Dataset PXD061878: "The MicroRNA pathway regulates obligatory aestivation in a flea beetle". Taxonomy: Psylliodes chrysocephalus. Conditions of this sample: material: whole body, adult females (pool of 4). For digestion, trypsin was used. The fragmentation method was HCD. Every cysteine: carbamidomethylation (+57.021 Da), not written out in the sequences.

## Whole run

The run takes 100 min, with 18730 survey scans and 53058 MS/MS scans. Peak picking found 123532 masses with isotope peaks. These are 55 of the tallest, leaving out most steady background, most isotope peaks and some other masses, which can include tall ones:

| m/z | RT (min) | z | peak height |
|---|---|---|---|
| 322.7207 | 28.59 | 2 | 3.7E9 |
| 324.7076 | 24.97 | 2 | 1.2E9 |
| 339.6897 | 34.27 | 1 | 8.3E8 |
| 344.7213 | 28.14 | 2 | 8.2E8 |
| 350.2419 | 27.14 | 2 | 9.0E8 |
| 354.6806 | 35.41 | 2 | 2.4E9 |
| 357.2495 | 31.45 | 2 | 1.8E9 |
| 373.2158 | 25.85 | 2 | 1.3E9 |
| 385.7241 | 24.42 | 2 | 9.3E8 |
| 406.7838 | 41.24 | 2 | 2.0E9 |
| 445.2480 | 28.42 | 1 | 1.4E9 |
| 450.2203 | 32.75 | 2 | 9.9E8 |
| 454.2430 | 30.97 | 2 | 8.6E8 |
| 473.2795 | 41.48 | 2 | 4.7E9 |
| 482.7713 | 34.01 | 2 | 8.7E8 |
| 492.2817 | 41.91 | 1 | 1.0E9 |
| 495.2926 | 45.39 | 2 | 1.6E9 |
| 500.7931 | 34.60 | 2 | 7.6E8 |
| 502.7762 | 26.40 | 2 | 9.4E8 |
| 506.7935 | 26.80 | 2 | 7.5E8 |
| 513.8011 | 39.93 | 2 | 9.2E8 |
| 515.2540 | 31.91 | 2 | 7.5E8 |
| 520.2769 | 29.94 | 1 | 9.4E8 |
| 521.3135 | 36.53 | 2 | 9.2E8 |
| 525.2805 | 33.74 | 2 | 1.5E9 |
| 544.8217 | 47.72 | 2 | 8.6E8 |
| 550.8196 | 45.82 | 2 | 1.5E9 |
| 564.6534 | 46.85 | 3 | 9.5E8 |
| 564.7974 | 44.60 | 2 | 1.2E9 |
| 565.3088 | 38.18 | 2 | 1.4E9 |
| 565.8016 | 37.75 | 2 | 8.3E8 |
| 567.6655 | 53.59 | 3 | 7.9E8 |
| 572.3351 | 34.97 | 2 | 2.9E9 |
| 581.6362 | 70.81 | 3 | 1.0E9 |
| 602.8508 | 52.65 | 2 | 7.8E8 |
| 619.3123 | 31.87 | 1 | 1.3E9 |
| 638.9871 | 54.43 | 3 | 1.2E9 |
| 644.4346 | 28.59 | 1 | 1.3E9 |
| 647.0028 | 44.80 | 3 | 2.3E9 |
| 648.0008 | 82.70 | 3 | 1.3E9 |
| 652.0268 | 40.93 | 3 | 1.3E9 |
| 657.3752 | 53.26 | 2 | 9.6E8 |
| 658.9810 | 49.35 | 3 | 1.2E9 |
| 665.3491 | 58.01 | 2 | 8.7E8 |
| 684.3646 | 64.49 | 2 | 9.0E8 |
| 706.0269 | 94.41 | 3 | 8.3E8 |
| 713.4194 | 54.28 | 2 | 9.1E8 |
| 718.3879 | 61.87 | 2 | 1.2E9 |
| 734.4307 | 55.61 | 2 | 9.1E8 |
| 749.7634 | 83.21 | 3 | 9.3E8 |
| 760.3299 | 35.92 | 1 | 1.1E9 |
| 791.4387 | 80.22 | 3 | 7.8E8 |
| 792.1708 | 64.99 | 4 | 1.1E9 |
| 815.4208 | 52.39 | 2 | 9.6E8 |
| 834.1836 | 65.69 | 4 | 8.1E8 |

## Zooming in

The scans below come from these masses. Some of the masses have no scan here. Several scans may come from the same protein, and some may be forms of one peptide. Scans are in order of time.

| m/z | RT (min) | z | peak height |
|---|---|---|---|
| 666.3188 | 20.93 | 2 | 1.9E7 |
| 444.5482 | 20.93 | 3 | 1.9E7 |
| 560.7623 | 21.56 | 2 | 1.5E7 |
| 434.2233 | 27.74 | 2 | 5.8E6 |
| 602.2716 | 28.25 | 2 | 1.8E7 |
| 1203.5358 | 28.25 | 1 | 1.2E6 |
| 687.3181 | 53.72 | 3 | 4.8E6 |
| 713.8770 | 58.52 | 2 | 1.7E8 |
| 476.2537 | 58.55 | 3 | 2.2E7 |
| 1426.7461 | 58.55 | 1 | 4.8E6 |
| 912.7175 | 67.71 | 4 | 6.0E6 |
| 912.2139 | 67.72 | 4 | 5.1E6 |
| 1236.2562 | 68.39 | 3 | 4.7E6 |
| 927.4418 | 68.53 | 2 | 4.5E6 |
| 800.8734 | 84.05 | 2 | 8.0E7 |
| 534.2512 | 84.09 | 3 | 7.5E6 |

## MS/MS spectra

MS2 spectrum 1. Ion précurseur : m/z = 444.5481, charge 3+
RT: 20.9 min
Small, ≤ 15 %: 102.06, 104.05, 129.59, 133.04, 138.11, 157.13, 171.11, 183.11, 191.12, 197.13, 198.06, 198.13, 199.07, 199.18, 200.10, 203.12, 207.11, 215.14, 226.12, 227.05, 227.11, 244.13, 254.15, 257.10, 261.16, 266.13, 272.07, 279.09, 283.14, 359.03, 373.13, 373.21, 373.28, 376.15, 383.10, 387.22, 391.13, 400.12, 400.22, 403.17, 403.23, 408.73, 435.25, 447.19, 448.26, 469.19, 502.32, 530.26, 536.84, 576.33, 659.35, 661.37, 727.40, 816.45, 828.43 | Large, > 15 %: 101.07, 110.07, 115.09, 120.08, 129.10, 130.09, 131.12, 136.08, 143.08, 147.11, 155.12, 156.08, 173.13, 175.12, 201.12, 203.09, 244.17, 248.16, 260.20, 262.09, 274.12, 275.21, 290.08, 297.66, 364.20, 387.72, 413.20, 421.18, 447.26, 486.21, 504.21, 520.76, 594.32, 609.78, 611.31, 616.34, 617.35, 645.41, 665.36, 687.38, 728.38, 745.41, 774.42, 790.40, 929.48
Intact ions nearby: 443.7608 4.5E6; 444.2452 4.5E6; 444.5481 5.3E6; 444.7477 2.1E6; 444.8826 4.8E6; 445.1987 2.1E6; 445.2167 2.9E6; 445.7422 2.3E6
Suggested sequence: LCETYAFGDKK
Estimated confidence: very strong, 99%
Other possibilities: none found
Marked peaks:
  102.06 imm(E)
  120.08 imm(F)
  129.10 y1-H2O
  129.59 y2-NH3(2+)
  130.09 y1-NH3
  133.04 imm(C(cam))
  136.08 imm(Y)
  138.11 y2(2+)
  147.11 y1
  274.12 b2
  275.21 y2
  297.66 y5(2+)
  373.21 y3-NH3
  391.13 int(CET)
  403.17 b3
  447.26 y4
  504.21 b4
  520.76 y9-H2O(2+)
  594.32 y5
  609.78 y10(2+)
  665.36 y6
  828.43 y7
  929.48 y8
Another precursor seems to contribute: AAQDELLK (2+), giving b2 143.08, y2 260.20, y3 373.28, y4 502.32, y5 617.35, y6 745.41, y7 816.45

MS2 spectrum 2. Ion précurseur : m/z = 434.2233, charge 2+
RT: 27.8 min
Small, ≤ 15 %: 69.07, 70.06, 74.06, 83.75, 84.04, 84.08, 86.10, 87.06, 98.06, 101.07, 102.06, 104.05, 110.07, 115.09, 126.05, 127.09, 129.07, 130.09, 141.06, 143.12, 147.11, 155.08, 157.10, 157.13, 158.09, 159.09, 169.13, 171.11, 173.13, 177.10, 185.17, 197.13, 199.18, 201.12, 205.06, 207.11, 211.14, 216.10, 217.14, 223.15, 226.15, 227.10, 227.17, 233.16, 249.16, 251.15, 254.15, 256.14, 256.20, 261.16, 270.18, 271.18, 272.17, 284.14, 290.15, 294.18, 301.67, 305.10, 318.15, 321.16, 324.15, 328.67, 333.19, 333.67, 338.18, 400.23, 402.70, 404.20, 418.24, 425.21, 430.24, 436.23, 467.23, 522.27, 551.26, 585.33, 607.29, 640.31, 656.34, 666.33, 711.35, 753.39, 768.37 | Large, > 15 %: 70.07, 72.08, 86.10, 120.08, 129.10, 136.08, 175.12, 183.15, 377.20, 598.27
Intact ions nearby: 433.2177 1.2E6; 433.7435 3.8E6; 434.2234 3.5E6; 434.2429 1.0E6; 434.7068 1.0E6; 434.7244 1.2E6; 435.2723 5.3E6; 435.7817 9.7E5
Suggested sequence: VGLMEYR
Estimated confidence: very strong, 99%
Other possibilities: none found
Marked peaks:
  72.08 imm(V)
  84.04 imm(E-H2O)
  86.10 imm(L/I)
  102.06 imm(E)
  104.05 imm(M)
  129.10 a2
  136.08 imm(Y)
  143.12 int(GL-CO)
  157.10 b2
  158.09 y1-NH3
  171.11 int(GL)
  175.12 y1
  270.18 b3
  321.16 y2-NH3
  338.18 y2
  467.23 y3
  598.27 y4
  711.35 y5
  768.37 y6

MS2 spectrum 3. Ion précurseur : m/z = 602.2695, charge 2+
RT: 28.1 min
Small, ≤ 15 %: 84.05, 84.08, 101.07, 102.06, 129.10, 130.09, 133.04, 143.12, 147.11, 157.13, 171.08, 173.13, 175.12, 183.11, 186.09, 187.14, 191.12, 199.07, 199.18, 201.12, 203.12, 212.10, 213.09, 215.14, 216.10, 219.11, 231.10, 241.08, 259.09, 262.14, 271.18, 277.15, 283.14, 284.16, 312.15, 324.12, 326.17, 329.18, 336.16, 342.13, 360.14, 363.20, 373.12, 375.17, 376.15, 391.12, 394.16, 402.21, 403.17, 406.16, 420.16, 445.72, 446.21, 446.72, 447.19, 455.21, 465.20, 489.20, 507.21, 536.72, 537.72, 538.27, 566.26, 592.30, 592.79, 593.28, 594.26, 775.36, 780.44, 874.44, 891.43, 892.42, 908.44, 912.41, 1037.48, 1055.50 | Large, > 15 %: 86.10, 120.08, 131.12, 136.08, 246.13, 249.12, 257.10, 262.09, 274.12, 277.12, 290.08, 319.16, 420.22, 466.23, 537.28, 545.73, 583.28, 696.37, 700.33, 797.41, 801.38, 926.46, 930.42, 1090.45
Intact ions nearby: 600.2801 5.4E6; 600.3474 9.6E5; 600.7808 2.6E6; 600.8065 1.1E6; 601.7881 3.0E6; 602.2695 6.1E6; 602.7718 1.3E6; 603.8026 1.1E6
Against scan 1, the neutral mass is about 128.10 Da lighter. Recurring here: scan 1's b2, b3 and y1. Shifted by that mass, divided by the ion's charge: scan 1's y4 to 319.16 (y3 here), y5 to 466.23 (y4 here), y7 to 700.33 (y6 here), y8 to 801.38 (y7 here), y10(2+) to 545.73 (y9(2+) here).
Suggested sequence: LCETYAFGDK
Estimated confidence: very strong, 99%
Other possibilities: none found
Marked peaks:
  84.05 imm(E-H2O)
  84.08 imm(K-NH3)
  86.10 imm(L/I)
  102.06 imm(E)
  120.08 imm(F)
  129.10 y1-H2O
  130.09 y1-NH3
  133.04 imm(C(cam))
  136.08 imm(Y)
  147.11 y1
  246.13 a2
  262.14 y2
  274.12 b2
  319.16 y3
  336.16 int(TYA)
  375.17 a3
  376.15 int(ETY-H2O)
  394.16 int(ETY)
  403.17 b3
  465.20 int(ETYA)
  466.23 y4
  536.72 y9-H2O(2+)
  545.73 y9(2+)
  700.33 y6
  801.38 y7
  912.41 y8-H2O
  930.42 y8
  1090.45 y9

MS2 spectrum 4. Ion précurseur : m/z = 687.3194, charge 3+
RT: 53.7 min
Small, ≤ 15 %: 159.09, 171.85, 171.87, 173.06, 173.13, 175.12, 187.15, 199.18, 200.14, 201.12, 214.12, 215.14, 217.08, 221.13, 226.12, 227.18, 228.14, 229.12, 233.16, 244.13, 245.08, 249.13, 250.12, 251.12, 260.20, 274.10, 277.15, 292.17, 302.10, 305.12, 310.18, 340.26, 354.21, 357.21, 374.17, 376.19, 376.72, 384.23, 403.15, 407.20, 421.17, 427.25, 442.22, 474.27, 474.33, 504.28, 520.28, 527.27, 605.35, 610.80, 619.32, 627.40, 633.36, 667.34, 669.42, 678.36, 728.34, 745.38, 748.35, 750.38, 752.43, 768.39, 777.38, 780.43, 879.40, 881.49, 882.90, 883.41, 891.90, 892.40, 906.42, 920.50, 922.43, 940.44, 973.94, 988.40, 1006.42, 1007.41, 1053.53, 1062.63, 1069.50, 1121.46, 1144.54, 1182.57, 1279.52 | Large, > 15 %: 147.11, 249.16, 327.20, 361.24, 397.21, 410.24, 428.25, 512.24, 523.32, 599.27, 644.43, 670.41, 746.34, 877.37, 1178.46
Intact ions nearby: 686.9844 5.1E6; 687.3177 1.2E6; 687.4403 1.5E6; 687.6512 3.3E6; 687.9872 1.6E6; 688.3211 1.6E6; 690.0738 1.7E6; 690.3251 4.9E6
Suggested sequence: IYKDIFTGDEMFSDSYK via the M+1 peak
Estimated confidence: very strong, 99%
Other possibilities: none found
Marked peaks:
  147.11 y1
  173.06 int(GD)
  201.12 int(DI-CO)
  217.08 int(DE-CO)
  221.13 int(FT-CO)
  229.12 int(DI)
  244.13 int(KD)
  245.08 int(DE)
  249.13 int(FT)
  249.16 a2
  274.10 int(TGD)
  277.15 b2
  292.17 y2-H2O
  302.10 int(GDE)
  310.18 y2
  357.21 int(KDI)
  397.21 y3
  421.17 int(FTGD)
  504.28 int(KDIF)
  512.24 y4
  520.28 b4
  527.27 b9(2+)
  599.27 y5
  633.36 b5
  728.34 y6-H2O
  746.34 y6
  752.43 a6
  780.43 b6
  877.37 y7
  881.49 b7
  882.90 y15-H2O(2+)
  883.41 y15-H2O(2+) 13C
  891.90 y15(2+)
  892.40 y15(2+) 13C
  1006.42 y8
  1053.53 b9
  1121.46 y9
  1178.46 y10
  1182.57 b10
  1279.52 y11

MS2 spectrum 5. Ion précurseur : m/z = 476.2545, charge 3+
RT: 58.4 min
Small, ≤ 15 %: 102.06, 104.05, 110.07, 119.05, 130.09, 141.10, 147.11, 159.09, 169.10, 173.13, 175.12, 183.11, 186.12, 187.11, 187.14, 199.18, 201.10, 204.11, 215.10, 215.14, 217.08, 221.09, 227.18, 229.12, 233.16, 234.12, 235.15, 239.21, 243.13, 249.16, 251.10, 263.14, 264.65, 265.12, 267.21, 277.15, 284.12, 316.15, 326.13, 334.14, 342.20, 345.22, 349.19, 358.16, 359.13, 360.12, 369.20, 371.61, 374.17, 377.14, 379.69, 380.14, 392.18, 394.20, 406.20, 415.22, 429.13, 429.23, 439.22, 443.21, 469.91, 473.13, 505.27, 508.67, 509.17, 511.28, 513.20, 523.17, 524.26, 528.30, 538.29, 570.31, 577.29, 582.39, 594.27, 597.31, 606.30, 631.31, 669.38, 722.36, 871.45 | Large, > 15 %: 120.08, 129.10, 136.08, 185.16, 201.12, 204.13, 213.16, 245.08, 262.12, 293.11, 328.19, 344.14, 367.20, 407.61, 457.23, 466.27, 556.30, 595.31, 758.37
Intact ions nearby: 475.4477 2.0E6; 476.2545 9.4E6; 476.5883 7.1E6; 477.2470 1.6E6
Suggested sequence: LVDEVIYEVYGK
Estimated confidence: very strong, 99%
Other possibilities: none found
Marked peaks:
  102.06 imm(E)
  129.10 y1-H2O
  130.09 y1-NH3
  136.08 imm(Y)
  147.11 y1
  185.16 a2
  186.12 y2-H2O
  187.11 y2-NH3
  201.12 int(EV-CO)
  204.13 y2
  213.16 b2
  215.10 int(VD)
  217.08 int(DE-CO)
  221.09 int(YG)
  229.12 int(EV)
  235.15 int(VY-CO)
  245.08 int(DE)
  249.16 int(IY-CO)
  263.14 int(VY)
  265.12 int(YE-CO)
  277.15 int(IY)
  293.11 int(YE)
  326.13 int(VDE-H2O)
  328.19 b3
  342.20 int(EVI)
  344.14 int(VDE)
  349.19 y3-H2O
  367.20 y3
  374.17 int(YEV-H2O)
  379.69 y6(2+)
  392.18 int(YEV)
  406.20 int(IYE)
  429.23 a4
  439.22 b4-H2O
  443.21 int(VDEV)
  457.23 b4
  466.27 y4
  505.27 int(EVIY)
  528.30 a5
  538.29 b5-H2O
  556.30 b5
  577.29 y5-H2O
  595.31 y5
  669.38 b6
  758.37 y6
  871.45 y7

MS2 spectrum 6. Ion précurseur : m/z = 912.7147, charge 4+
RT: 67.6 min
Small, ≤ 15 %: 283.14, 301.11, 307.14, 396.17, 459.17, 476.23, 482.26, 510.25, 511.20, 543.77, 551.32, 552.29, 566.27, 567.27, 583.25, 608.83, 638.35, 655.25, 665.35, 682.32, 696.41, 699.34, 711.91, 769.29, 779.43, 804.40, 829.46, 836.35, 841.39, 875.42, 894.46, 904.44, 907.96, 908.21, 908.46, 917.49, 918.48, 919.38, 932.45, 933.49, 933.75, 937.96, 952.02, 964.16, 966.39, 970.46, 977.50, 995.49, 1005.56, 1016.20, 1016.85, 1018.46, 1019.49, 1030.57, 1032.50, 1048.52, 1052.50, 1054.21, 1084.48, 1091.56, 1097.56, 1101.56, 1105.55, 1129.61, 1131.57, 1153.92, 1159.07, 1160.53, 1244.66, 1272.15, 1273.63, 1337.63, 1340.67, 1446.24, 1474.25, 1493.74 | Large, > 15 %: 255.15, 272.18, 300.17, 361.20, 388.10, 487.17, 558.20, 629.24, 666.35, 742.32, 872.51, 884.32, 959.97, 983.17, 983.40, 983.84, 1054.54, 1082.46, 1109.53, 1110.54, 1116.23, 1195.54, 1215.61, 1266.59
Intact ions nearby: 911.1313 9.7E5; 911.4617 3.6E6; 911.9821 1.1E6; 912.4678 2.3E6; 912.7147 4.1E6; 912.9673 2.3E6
Suggested sequence: WIGENVGPIHILVNNAGLTRPTNLTEGSTDDWR via the M+2 peak
Estimated confidence: very strong, 99%
Other possibilities: none found
Marked peaks:
  272.18 a2
  300.17 b2
  301.11 int(GEN)
  361.20 y2
  476.23 y3
  543.77 b10-NH3(2+)
  552.29 b10(2+)
  583.25 b5-NH3
  608.83 b11(2+)
  682.32 b6-NH3
  699.34 b6
  836.35 y7
  907.96 precursor-NH3(4+)
  908.21 precursor-NH3(4+) 13C
  908.46 precursor-NH3(4+) 13C2
  959.97 y17(2+)
  964.16 y26(3+)
  983.17 y27(3+)
  995.49 y18(2+)
  1016.20 y28(3+)
  1052.50 y19(2+)
  1054.21 y29(3+)
  1054.54 y29(3+) 13C
  1109.53 y20(2+)
  1116.23 y31(3+)
  1153.92 y32(3+)
  1159.07 y21(2+)
  1215.61 y22(2+)
  1272.15 y23(2+)
  1340.67 y24(2+)
  1474.25 y27(2+)

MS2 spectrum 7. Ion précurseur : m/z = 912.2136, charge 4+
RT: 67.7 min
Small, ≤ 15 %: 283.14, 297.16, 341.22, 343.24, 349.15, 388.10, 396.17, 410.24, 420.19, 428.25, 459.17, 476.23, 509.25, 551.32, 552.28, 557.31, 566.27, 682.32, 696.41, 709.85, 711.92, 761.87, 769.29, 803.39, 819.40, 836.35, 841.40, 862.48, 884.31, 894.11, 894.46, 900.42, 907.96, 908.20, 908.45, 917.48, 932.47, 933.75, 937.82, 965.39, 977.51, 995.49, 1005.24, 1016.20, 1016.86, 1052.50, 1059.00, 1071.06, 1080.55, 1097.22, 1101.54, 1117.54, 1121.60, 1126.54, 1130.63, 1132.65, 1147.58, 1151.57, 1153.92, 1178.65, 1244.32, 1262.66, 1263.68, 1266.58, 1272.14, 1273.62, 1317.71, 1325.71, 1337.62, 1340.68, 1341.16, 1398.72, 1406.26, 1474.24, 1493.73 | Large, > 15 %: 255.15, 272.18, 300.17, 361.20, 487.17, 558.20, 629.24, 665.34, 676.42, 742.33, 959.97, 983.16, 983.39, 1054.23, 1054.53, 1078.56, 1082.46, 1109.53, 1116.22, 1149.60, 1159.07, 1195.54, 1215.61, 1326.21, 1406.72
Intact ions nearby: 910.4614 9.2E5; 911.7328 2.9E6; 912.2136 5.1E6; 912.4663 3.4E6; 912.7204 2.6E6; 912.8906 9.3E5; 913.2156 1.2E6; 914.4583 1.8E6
Suggested sequence: WIGENVGPIHILVNNAGLTRPTNLTEGSTDDWR
Estimated confidence: very strong, 99%
Other possibilities: none found
Marked peaks:
  272.18 a2
  300.17 b2
  361.20 y2
  476.23 y3
  552.28 b10(2+)
  682.32 b6-NH3
  836.35 y7
  894.11 y24(3+)
  907.96 precursor-NH3(4+)
  959.97 y17(2+)
  965.39 y8
  983.16 y27(3+)
  995.49 y18(2+)
  1016.20 y28(3+)
  1052.50 y19(2+)
  1097.22 y30(3+)
  1109.53 y20(2+)
  1116.22 y31(3+)
  1153.92 y32(3+)
  1159.07 y21(2+)
  1215.61 y22(2+)
  1272.14 y23(2+)
  1340.68 y24(2+)
  1474.24 y27(2+)

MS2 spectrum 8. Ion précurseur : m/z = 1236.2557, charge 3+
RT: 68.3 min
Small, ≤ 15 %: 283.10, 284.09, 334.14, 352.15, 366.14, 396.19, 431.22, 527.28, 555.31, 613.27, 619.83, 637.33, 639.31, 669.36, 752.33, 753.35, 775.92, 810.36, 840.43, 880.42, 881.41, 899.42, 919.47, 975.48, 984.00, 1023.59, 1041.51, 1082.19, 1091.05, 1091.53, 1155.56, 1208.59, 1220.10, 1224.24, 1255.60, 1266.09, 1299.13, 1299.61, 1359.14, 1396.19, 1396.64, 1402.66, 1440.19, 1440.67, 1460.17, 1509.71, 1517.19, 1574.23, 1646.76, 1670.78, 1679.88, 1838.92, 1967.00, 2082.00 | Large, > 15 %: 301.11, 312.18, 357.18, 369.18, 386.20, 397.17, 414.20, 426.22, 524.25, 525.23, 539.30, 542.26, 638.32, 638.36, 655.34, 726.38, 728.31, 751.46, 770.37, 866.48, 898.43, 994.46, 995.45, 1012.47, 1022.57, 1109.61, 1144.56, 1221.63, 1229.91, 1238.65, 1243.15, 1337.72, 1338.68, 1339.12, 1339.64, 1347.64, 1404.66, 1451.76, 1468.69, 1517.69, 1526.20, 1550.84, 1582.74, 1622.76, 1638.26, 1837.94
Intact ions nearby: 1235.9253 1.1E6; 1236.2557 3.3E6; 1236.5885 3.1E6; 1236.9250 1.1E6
Suggested sequence: QGDIQIDGANPSAEEVDEGTEVNVESGVDIVLNHR via the M+1 peak
Estimated confidence: very strong, 99%
Other possibilities: none found
Marked peaks:
  283.10 b3-H2O
  284.09 b3-NH3
  301.11 b3
  312.18 y2
  357.18 int(DIQ)
  386.20 a4
  396.19 b4-H2O
  397.17 b4-NH3
  414.20 b4
  426.22 y3
  524.25 b5-H2O
  525.23 b5-NH3
  539.30 y4
  542.26 b5
  555.31 y10(2+)
  619.83 y11(2+)
  637.33 b6-H2O
  638.32 b6-NH3
  655.34 b6
  669.36 y12(2+)
  726.38 y13(2+)
  751.46 y6
  753.35 b7-NH3
  770.37 b7
  775.92 y14(2+)
  810.36 b8-NH3
  840.43 y15(2+)
  866.48 y7
  880.42 b9-H2O
  881.41 b9-NH3
  898.43 b9
  919.47 y17(2+)
  975.48 y18-NH3(2+)
  984.00 y18(2+)
  994.46 b10-H2O
  995.45 b10-NH3
  1012.47 b10
  1022.57 y9
  1041.51 y19(2+)
  1091.05 y20(2+)
  1109.61 y10
  1155.56 y21(2+)
  1220.10 y22(2+)
  1221.63 y11-NH3
  1229.91 precursor-H2O(3+)
  1238.65 y11
  1255.60 y23(2+)
  1299.13 y24(2+)
  1337.72 y12
  1339.12 y25-NH3(2+)
  1347.64 y25(2+)
  1396.64 b14
  1404.66 y26(2+)
  1440.19 y27(2+)
  1451.76 y13
  1460.17 y28-NH3(2+)
  1468.69 y28(2+)
  1517.19 y29-H2O(2+)
  1517.69 y29-NH3(2+)
  1526.20 y29(2+)
  1550.84 y14
  1574.23 y30-NH3(2+)
  1582.74 y30(2+)
  1638.26 y31-NH3(2+)
  1646.76 y31(2+)
  1679.88 y15
  1837.94 y17
  1967.00 y18
  2082.00 y19

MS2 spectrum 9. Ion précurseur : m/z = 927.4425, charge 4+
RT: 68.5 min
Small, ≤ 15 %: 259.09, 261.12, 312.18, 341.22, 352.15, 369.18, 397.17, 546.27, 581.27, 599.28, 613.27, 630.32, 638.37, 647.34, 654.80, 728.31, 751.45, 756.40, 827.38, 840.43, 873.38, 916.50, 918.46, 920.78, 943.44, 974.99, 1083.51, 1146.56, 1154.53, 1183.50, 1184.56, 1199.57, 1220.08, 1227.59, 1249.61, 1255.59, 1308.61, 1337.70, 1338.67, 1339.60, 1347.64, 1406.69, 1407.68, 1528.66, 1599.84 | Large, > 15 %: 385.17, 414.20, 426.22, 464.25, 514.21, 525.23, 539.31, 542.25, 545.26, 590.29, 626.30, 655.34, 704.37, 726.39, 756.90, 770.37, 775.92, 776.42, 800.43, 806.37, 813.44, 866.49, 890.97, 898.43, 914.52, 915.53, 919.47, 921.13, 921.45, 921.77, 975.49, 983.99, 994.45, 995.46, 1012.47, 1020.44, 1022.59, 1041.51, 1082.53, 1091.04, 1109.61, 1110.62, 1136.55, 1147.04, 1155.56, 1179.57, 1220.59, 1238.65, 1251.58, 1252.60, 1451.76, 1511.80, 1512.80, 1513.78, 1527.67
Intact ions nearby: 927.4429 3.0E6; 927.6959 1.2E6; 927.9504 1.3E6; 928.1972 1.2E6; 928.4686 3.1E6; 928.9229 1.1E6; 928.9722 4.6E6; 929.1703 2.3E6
Suggested sequence: QGDIQIDGANPSAEEVDEGTEVNVESGVDIVLNHR via the M+1 peak
Estimated confidence: very strong, 99%
Other possibilities: none found
Marked peaks:
  259.09 int(EE)
  312.18 y2
  397.17 b4-NH3
  414.20 b4
  426.22 y3
  514.21 int(PSAEE)
  525.23 b5-NH3
  539.31 y4
  542.25 b5
  638.37 y5
  655.34 b6
  726.39 y13(2+)
  751.45 y6
  770.37 b7
  775.92 y14(2+)
  776.42 y14(2+) 13C
  827.38 b8
  840.43 y15(2+)
  866.49 y7
  890.97 y16(2+)
  898.43 b9
  919.47 y17(2+)
  974.99 y18-H2O(2+)
  975.49 y18-NH3(2+)
  983.99 y18(2+)
  994.45 b10-H2O
  995.46 b10-NH3
  1012.47 b10
  1022.59 y9
  1041.51 y19(2+)
  1082.53 y20-NH3(2+)
  1091.04 y20(2+)
  1109.61 y10
  1146.56 y21-H2O(2+)
  1147.04 y21-NH3(2+)
  1155.56 y21(2+)
  1220.08 y22(2+)
  1238.65 y11
  1255.59 y23(2+)
  1337.70 y12
  1347.64 y25(2+)
  1451.76 y13

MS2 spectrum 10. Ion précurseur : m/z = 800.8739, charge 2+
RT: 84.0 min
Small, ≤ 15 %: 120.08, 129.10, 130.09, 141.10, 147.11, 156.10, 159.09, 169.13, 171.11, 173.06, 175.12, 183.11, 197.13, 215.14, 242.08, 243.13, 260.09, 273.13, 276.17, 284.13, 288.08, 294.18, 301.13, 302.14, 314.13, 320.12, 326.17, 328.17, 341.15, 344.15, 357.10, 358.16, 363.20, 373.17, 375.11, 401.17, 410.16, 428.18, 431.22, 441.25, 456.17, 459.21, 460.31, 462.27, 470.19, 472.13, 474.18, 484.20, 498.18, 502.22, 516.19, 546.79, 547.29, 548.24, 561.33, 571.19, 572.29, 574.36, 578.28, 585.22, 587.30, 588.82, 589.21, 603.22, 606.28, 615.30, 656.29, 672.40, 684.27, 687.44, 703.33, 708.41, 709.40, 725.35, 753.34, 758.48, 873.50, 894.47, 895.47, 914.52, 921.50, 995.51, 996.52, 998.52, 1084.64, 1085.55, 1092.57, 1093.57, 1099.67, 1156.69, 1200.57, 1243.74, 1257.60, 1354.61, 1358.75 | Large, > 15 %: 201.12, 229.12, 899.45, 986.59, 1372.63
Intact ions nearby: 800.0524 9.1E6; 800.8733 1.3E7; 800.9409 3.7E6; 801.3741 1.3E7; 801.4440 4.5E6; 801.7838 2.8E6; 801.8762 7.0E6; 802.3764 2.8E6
Suggested sequence: DIDGDSVPVMMFFK
Estimated confidence: very strong, 99%
Other possibilities: none found
Marked peaks:
  120.08 imm(F)
  129.10 y1-H2O
  130.09 y1-NH3
  147.11 y1
  169.13 int(VP-CO)
  173.06 int(DG)
  197.13 int(VP)
  201.12 a2
  229.12 b2
  242.08 int(GDS-H2O)
  260.09 int(GDS)
  284.13 int(DSV-H2O)
  288.08 int(DGD)
  294.18 y2
  302.14 int(DSV)
  328.17 int(PVM)
  344.15 b3
  373.17 a4
  375.11 int(DGDS)
  401.17 b4
  410.16 int(MMF)
  441.25 y3
  459.21 int(PVMM)
  498.18 b5-H2O
  516.19 b5
  572.29 y4
  585.22 b6-H2O
  603.22 b6
  606.28 int(PVMMF)
  703.33 y5
  753.34 int(PVMMFF)
  899.45 y7
  998.52 y8
  1085.55 y9
  1200.57 y10
  1257.60 y11
  1354.61 y12-H2O
  1372.63 y12
Another precursor seems to contribute: NWGDVSVFGDLDPTGEFVVSTR (3+), giving y1 175.12, y2 276.17, b2 301.13, y3 363.20, y4 462.27, y5 561.33, y8 894.47, y9 995.51, y10 1092.57

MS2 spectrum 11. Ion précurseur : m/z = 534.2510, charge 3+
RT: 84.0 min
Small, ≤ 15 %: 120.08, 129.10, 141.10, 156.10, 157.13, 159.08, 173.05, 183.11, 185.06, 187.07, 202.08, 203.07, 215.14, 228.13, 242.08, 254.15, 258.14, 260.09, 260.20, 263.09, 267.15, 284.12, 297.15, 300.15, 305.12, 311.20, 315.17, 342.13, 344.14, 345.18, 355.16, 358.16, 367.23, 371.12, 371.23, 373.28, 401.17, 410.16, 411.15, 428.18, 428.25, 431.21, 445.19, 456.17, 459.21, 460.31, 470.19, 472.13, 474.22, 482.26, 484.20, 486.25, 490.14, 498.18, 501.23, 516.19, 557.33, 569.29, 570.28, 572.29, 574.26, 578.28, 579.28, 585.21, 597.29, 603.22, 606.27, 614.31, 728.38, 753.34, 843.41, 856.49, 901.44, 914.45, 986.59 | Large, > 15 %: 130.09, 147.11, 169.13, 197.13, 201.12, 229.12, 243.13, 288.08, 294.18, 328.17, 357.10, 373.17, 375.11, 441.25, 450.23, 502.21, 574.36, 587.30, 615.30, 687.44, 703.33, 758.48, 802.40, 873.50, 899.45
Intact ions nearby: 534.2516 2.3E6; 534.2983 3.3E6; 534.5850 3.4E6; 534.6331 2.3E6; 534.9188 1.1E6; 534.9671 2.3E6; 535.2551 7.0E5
Same neutral mass as scan 10, at another charge and at about the same time. Recurring here: that scan's b5, b6, y1, y2, y3, y4, y5 and y7.
Suggested sequence: DIDGDSVPVMMFFK
Estimated confidence: very strong, 99%
Other possibilities: none found
Marked peaks:
  120.08 imm(F)
  129.10 y1-H2O
  130.09 y1-NH3
  147.11 y1
  201.12 a2
  229.12 b2
  242.08 int(GDS-H2O)
  260.09 int(GDS)
  288.08 int(DGD)
  294.18 y2
  328.17 int(PVM)
  344.14 b3
  373.17 a4
  375.11 int(DGDS)
  401.17 b4
  441.25 y3
  450.23 y7(2+)
  459.21 int(PVMM)
  498.18 b5-H2O
  516.19 b5
  572.29 y4
  585.21 b6-H2O
  603.22 b6
  606.27 int(PVMMF)
  703.33 y5
  802.40 y6
  899.45 y7

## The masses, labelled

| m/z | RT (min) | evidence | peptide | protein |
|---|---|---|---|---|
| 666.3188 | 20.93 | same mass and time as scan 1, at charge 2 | LCETYAFGDKK | Translationally-controlled tumor protein homolog (A0A9P0GB22) |
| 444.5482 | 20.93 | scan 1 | LCETYAFGDKK | Translationally-controlled tumor protein homolog (A0A9P0GB22) |
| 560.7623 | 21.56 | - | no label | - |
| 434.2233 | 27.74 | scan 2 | VGLMEYR | Translationally-controlled tumor protein homolog (A0A9P0GB22) |
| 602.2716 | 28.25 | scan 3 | LCETYAFGDK | Translationally-controlled tumor protein homolog (A0A9P0GB22) |
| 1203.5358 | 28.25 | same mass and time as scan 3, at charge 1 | LCETYAFGDK | Translationally-controlled tumor protein homolog (A0A9P0GB22) |
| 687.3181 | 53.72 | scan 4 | IYKDIFTGDEMFSDSYK via the M+1 peak | Translationally-controlled tumor protein homolog (A0A9P0GB22) |
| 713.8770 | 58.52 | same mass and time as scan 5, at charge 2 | LVDEVIYEVYGK | Translationally-controlled tumor protein homolog (A0A9P0GB22) |
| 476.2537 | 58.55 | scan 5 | LVDEVIYEVYGK | Translationally-controlled tumor protein homolog (A0A9P0GB22) |
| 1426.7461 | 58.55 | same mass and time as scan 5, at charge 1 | LVDEVIYEVYGK | Translationally-controlled tumor protein homolog (A0A9P0GB22) |
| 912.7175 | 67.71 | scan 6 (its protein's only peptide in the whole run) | WIGENVGPIHILVNNAGLTRPTNLTEGSTDDWR via the M+2 peak | Dehydrogenase (A0A9P0D0X2) (rests on one peptide) |
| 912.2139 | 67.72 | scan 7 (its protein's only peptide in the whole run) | WIGENVGPIHILVNNAGLTRPTNLTEGSTDDWR | Dehydrogenase (A0A9P0D0X2) (rests on one peptide) |
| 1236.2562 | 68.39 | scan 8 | QGDIQIDGANPSAEEVDEGTEVNVESGVDIVLNHR via the M+1 peak | Translationally-controlled tumor protein homolog (A0A9P0GB22) |
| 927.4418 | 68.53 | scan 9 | QGDIQIDGANPSAEEVDEGTEVNVESGVDIVLNHR via the M+1 peak | Translationally-controlled tumor protein homolog (A0A9P0GB22) |
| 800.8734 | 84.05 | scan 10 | DIDGDSVPVMMFFK | Translationally-controlled tumor protein homolog (A0A9P0GB22) |
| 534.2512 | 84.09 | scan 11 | DIDGDSVPVMMFFK | Translationally-controlled tumor protein homolog (A0A9P0GB22) |

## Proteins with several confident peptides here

- Scans 1, 2, 3, 4, 5, 8, 9, 10 and 11: 7 peptides of Translationally-controlled tumor protein homolog (PSYICH_LOCUS9064, A0A9P0GB22). These scans cover residues 3-19, 22-33, 39-84 and 144-164 of its 172 residues.